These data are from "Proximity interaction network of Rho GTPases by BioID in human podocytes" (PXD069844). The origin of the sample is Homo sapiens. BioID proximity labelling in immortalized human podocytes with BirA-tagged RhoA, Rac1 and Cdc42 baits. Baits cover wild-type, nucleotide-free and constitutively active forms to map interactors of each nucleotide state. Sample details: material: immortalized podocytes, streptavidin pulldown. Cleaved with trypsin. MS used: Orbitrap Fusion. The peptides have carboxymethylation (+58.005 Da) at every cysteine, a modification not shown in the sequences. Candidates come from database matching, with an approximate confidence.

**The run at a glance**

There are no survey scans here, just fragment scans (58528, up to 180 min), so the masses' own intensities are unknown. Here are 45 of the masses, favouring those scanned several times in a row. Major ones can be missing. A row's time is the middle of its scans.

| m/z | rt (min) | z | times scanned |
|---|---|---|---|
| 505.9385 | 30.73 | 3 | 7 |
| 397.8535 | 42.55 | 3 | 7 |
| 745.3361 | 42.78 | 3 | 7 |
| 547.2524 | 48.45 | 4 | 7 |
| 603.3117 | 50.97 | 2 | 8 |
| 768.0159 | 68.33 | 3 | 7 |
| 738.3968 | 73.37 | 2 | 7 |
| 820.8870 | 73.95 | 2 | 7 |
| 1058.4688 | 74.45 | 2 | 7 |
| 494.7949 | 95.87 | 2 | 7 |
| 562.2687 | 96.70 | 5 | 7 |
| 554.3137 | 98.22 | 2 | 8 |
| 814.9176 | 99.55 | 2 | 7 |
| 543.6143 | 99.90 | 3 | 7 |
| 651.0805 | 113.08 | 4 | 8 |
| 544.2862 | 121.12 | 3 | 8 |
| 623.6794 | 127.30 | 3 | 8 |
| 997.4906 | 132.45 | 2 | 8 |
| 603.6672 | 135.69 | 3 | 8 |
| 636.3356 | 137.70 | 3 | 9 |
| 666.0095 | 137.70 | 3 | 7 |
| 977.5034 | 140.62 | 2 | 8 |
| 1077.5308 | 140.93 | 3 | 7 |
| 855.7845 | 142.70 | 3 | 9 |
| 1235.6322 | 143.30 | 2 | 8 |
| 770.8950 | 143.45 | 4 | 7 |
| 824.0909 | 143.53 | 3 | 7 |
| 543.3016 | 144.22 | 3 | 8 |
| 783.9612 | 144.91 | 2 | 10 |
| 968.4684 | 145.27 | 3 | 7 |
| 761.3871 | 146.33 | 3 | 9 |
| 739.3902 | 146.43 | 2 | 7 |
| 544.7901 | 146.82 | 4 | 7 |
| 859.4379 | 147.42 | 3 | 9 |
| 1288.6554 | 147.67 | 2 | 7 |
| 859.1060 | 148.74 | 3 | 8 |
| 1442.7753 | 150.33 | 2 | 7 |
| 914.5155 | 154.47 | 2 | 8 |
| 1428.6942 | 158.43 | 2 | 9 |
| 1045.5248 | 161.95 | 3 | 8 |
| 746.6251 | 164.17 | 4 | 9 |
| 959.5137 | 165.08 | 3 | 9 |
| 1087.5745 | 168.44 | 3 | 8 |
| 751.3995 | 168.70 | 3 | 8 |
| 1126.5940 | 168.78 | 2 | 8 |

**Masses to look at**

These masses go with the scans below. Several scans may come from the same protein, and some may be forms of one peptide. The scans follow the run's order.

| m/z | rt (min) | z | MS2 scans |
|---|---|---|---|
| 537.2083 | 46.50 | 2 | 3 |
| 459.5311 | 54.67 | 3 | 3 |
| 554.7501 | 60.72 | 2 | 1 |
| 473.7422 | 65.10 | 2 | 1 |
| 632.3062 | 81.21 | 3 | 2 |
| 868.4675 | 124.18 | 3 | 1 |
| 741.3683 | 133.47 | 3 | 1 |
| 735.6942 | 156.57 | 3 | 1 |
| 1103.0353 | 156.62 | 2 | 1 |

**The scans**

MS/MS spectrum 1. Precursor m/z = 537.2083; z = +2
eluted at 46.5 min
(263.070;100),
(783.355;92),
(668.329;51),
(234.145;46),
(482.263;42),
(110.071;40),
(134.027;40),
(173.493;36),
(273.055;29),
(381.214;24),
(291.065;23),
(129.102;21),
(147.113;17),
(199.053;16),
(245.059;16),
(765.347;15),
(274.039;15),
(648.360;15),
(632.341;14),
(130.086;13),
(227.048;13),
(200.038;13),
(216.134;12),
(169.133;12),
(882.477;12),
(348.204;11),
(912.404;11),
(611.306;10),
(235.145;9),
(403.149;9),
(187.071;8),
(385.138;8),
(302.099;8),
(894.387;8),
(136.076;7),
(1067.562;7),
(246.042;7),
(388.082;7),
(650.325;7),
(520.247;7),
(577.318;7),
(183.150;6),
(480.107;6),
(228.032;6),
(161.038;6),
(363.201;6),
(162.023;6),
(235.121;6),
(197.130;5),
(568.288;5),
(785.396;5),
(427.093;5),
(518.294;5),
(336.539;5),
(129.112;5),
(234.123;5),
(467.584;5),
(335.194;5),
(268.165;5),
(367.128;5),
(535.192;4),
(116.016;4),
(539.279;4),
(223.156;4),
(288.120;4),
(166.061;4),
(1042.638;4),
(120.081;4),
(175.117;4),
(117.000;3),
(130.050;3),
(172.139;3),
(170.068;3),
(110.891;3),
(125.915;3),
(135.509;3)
Assignments:
ion	m/z
imm(F)	120.081
y1-H2O	129.102
y1-NH3	130.086
a1	134.027
y1	147.113
internal GE	187.071
y2-H2O	216.134
y2	234.145
a2	263.070
b2-H2O	273.055
internal GET	288.120
b2	291.065
internal EDG	302.099
y3-H2O	363.201
y3	381.214
b3-H2O	388.082
internal DGET	403.149
y4	482.263
y5	611.306
y6-H2O	650.325
y6	668.329
y7-H2O	765.347
y7	783.355
y8-H2O	894.387
y8	912.404
Leading candidate: CEDGETFSK (confidence 99%)
Protein: CCN family member 1 (CCN1, O00622)

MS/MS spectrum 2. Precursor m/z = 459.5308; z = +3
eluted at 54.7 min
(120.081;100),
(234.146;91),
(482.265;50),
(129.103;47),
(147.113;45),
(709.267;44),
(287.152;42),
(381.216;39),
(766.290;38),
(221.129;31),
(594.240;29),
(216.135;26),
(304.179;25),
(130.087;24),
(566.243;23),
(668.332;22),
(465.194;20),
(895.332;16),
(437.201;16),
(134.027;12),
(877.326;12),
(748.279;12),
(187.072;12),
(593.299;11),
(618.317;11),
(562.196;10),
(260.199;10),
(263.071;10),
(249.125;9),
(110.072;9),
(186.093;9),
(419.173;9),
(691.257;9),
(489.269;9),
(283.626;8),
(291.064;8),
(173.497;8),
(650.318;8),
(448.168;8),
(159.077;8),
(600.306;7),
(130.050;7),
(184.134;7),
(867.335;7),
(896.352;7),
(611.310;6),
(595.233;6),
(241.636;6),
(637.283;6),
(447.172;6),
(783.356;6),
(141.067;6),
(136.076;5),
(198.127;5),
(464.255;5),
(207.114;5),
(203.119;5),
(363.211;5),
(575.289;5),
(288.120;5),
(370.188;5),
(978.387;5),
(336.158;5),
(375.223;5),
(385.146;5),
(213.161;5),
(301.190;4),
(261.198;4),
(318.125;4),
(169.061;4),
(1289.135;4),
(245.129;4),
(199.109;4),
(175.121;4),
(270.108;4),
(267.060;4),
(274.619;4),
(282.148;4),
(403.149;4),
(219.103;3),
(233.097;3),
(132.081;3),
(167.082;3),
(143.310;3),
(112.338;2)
Relative to scan 1, the neutral mass is about 303.17 Da heavier. Shared peaks include scan 1's y1, y2, y3, y4, y5, y6 and y7. Moved by the same mass: scan 1's b2 to 594.240 (b4 here).
Assignments:
ion	m/z
imm(F)	120.081
y1-H2O	129.103
y1-NH3	130.087
y1	147.113
internal GE-CO	159.077
internal GE-H2O	169.061
internal GE	187.072
y2-H2O	216.135
internal TF-CO	221.129
y2	234.146
y4++	241.636
internal TF	249.125
internal GET-H2O	270.108
b2-NH3	287.152
internal GET	288.120
b2	304.179
internal RC	318.125
internal TFS	336.158
y3-H2O	363.211
y3	381.216
internal DGET	403.149
a3	437.201
internal RCE	447.172
b7++	448.168
y4-H2O	464.255
b3	465.194
y4	482.265
internal RCED	562.196
a4	566.243
y5-H2O	593.299
b4	594.240
y5	611.310
y6-H2O	650.318
y6	668.332
b5-H2O	691.257
b5	709.267
b6-H2O	748.279
b6	766.290
y7	783.356
a7	867.335
b7-H2O	877.326
b7	895.332
Leading candidate: FRCEDGETFSK (confidence 99%)
Protein: CCN family member 1 (CCN1, O00622)

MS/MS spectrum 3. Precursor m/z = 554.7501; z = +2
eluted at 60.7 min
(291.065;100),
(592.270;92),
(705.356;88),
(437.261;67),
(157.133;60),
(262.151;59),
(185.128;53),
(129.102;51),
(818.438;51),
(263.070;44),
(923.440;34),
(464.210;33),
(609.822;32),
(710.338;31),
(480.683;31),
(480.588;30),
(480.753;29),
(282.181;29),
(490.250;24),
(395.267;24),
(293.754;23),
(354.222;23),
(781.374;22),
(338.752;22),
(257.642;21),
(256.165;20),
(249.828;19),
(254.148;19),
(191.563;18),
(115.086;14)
Assignments:
ion	m/z
y2	262.151
a2	263.070
b2	291.065
y4	464.210
y5	592.270
y6	705.356
y7	818.438
Leading candidate: CEILQSDSR (confidence 99%)
Protein: Kelch-like ECH-associated protein 1 (KEAP1, Q14145)

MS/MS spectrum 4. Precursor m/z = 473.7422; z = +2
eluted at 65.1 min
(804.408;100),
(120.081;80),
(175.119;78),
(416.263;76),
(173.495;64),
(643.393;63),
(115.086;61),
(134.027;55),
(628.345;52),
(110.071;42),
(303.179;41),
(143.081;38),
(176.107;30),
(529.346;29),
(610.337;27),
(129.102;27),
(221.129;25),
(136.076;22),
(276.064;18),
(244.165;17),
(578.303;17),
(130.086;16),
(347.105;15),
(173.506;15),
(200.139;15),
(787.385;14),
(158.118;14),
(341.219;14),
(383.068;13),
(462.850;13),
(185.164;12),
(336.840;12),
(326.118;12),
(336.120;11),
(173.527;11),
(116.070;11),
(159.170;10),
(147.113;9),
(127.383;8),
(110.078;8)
Assignments:
ion	m/z
a2	115.086
b2	143.081
y1	175.119
internal CN	276.064
y2	303.179
internal NLL	341.219
internal ACN	347.105
y3	416.263
y4	529.346
y5	643.393
y6-NH3	787.385
y6	804.408
Leading candidate: AACNLLQR (confidence 99%)
Protein: ATP-dependent 6-phosphofructokinase, platelet type (PFKP, Q01813)

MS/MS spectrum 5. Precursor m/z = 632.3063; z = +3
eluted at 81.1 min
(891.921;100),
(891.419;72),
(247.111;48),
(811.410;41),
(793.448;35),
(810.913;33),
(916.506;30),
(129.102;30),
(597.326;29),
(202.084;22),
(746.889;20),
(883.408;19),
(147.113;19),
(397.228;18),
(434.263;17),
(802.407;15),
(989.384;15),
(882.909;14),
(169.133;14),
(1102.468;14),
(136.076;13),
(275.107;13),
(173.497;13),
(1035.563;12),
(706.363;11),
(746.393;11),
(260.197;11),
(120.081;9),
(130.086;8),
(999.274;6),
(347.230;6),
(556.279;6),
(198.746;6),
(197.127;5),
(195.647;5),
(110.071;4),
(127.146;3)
Assignments:
ion	m/z
y1-H2O	129.102
y1-NH3	130.086
imm(Y)	136.076
y1	147.113
a2	247.111
y2	260.197
b2	275.107
y3	347.230
y7++	397.228
y4	434.263
y5	597.326
y13++	746.393
y13++ isotope	746.889
y7	793.448
y14++	810.913
y14++ isotope	811.410
y15-NH3++	882.909
y15-NH3++ isotope	883.408
y15++	891.419
y15++ isotope	891.921
b9	1102.468
Leading candidate: ICEVRPCGQPVYSSLK (confidence 99%)
Protein: CCN family member 1 (CCN1, O00622)

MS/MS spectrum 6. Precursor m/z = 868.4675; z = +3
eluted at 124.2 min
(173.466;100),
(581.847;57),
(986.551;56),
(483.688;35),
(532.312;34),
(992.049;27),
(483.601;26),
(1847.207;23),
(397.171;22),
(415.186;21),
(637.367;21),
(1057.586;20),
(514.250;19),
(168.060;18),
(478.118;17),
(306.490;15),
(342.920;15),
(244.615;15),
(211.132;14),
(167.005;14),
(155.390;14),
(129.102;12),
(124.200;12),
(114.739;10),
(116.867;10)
Assignments: none
Leading candidate: no peptide assigned

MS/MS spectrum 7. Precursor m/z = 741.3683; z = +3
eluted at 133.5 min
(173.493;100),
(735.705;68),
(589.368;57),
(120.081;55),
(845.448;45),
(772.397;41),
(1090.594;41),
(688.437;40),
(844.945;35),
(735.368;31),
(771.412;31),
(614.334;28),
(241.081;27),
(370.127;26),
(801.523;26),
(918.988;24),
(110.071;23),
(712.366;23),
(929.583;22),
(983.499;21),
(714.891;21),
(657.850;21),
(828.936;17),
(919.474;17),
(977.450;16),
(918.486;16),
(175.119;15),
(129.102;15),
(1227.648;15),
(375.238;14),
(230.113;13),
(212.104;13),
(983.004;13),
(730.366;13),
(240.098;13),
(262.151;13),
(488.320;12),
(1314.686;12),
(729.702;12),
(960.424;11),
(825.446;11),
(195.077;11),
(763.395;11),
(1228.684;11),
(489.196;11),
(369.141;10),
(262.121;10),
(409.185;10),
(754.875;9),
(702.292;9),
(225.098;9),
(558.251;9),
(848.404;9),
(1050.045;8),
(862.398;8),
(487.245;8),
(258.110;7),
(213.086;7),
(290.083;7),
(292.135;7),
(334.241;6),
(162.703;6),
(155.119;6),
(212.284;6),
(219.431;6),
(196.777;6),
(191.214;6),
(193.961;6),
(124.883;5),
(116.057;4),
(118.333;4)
Assignments:
ion	m/z
imm(H)	110.071
imm(F)	120.081
y1	175.119
internal SH	225.098
a2	230.113
b2-H2O	240.098
b2-NH3	241.081
b2	258.110
internal FN	262.121
y2	262.151
internal CQ	290.083
b3-H2O	369.141
b3-NH3	370.127
y3	375.238
internal FFN	409.185
y4	488.320
b9-NH3++	558.251
y5	589.368
y10++	614.334
y11++	657.850
y6	688.437
b11-H2O++	702.292
p-H2O+++	735.368
p-H2O+++ isotope	735.705
y13++	771.412
y7	801.523
y14++	844.945
y14++ isotope	845.448
y15++	918.486
y15++ isotope	918.988
y8	929.583
b8-H2O	977.450
y16++	983.004
y16++ isotope	983.499
y9	1090.594
y10	1227.648
y11	1314.686
Leading candidate: QEEFFNLSHCQLVTLISR (confidence 99%)
Protein: Kelch-like ECH-associated protein 1 (KEAP1, Q14145)

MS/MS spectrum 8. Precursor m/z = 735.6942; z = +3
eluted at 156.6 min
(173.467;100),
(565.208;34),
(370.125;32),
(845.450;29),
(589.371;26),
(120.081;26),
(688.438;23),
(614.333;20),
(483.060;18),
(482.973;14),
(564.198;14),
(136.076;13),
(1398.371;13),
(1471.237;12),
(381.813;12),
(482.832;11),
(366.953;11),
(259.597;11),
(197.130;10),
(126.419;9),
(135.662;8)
Compared with scan 7, this peptide measures about 17.02 Da lighter. Recurring here: scan 7's y5, y6 and y10++.
Assignments:
ion	m/z
imm(F)	120.081
b3	370.125
y5	589.371
y10++	614.333
y6	688.438
Leading candidate: [-17.0265]-QEEFFNLSHCQLVTLISR (confidence 60%)
Protein: Kelch-like ECH-associated protein 1 (KEAP1, Q14145), if the peptide is right

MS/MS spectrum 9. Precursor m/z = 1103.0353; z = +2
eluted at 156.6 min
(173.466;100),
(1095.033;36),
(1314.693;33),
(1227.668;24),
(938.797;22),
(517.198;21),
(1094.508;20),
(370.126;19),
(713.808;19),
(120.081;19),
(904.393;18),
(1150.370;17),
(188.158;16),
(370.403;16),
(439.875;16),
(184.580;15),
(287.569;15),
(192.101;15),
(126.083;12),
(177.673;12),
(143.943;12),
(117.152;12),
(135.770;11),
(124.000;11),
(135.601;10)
Assignments:
ion	m/z
imm(F)	120.081
b3	370.126
b4	517.198
p-NH3++	1094.508
y10	1227.668
y11	1314.693
Leading candidate: [-17.0265]-QEEFFNLSHCQLVTLISR (confidence 60%)
Protein: Kelch-like ECH-associated protein 1 (KEAP1, Q14145), if the peptide is right

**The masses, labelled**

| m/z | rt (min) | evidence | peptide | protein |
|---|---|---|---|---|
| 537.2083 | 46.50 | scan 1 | CEDGETFSK | CCN1 |
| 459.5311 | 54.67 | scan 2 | FRCEDGETFSK | CCN1 |
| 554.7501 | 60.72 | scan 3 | CEILQSDSR | KEAP1 |
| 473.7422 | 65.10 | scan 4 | AACNLLQR | PFKP |
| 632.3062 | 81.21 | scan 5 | ICEVRPCGQPVYSSLK | CCN1 |
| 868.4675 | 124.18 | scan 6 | unlabelled | - |
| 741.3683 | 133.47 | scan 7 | QEEFFNLSHCQLVTLISR | KEAP1 |
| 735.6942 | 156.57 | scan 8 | [-17.0265]-QEEFFNLSHCQLVTLISR (uncertain) | KEAP1, if the peptide is right |
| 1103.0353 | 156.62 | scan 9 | [-17.0265]-QEEFFNLSHCQLVTLISR (uncertain) | KEAP1, if the peptide is right |

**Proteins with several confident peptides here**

- Scans 1, 2 and 5: 3 peptides of CCN family member 1 (CCN1, O00622). These scans cover residues 266-281 and 335-345 of its 381 residues.
- Scans 3 and 7: 2 peptides of Kelch-like ECH-associated protein 1 (KEAP1, Q14145). These scans cover residues 217-234 and 288-296 of its 624 residues. Scans 8 and 9 may belong here too.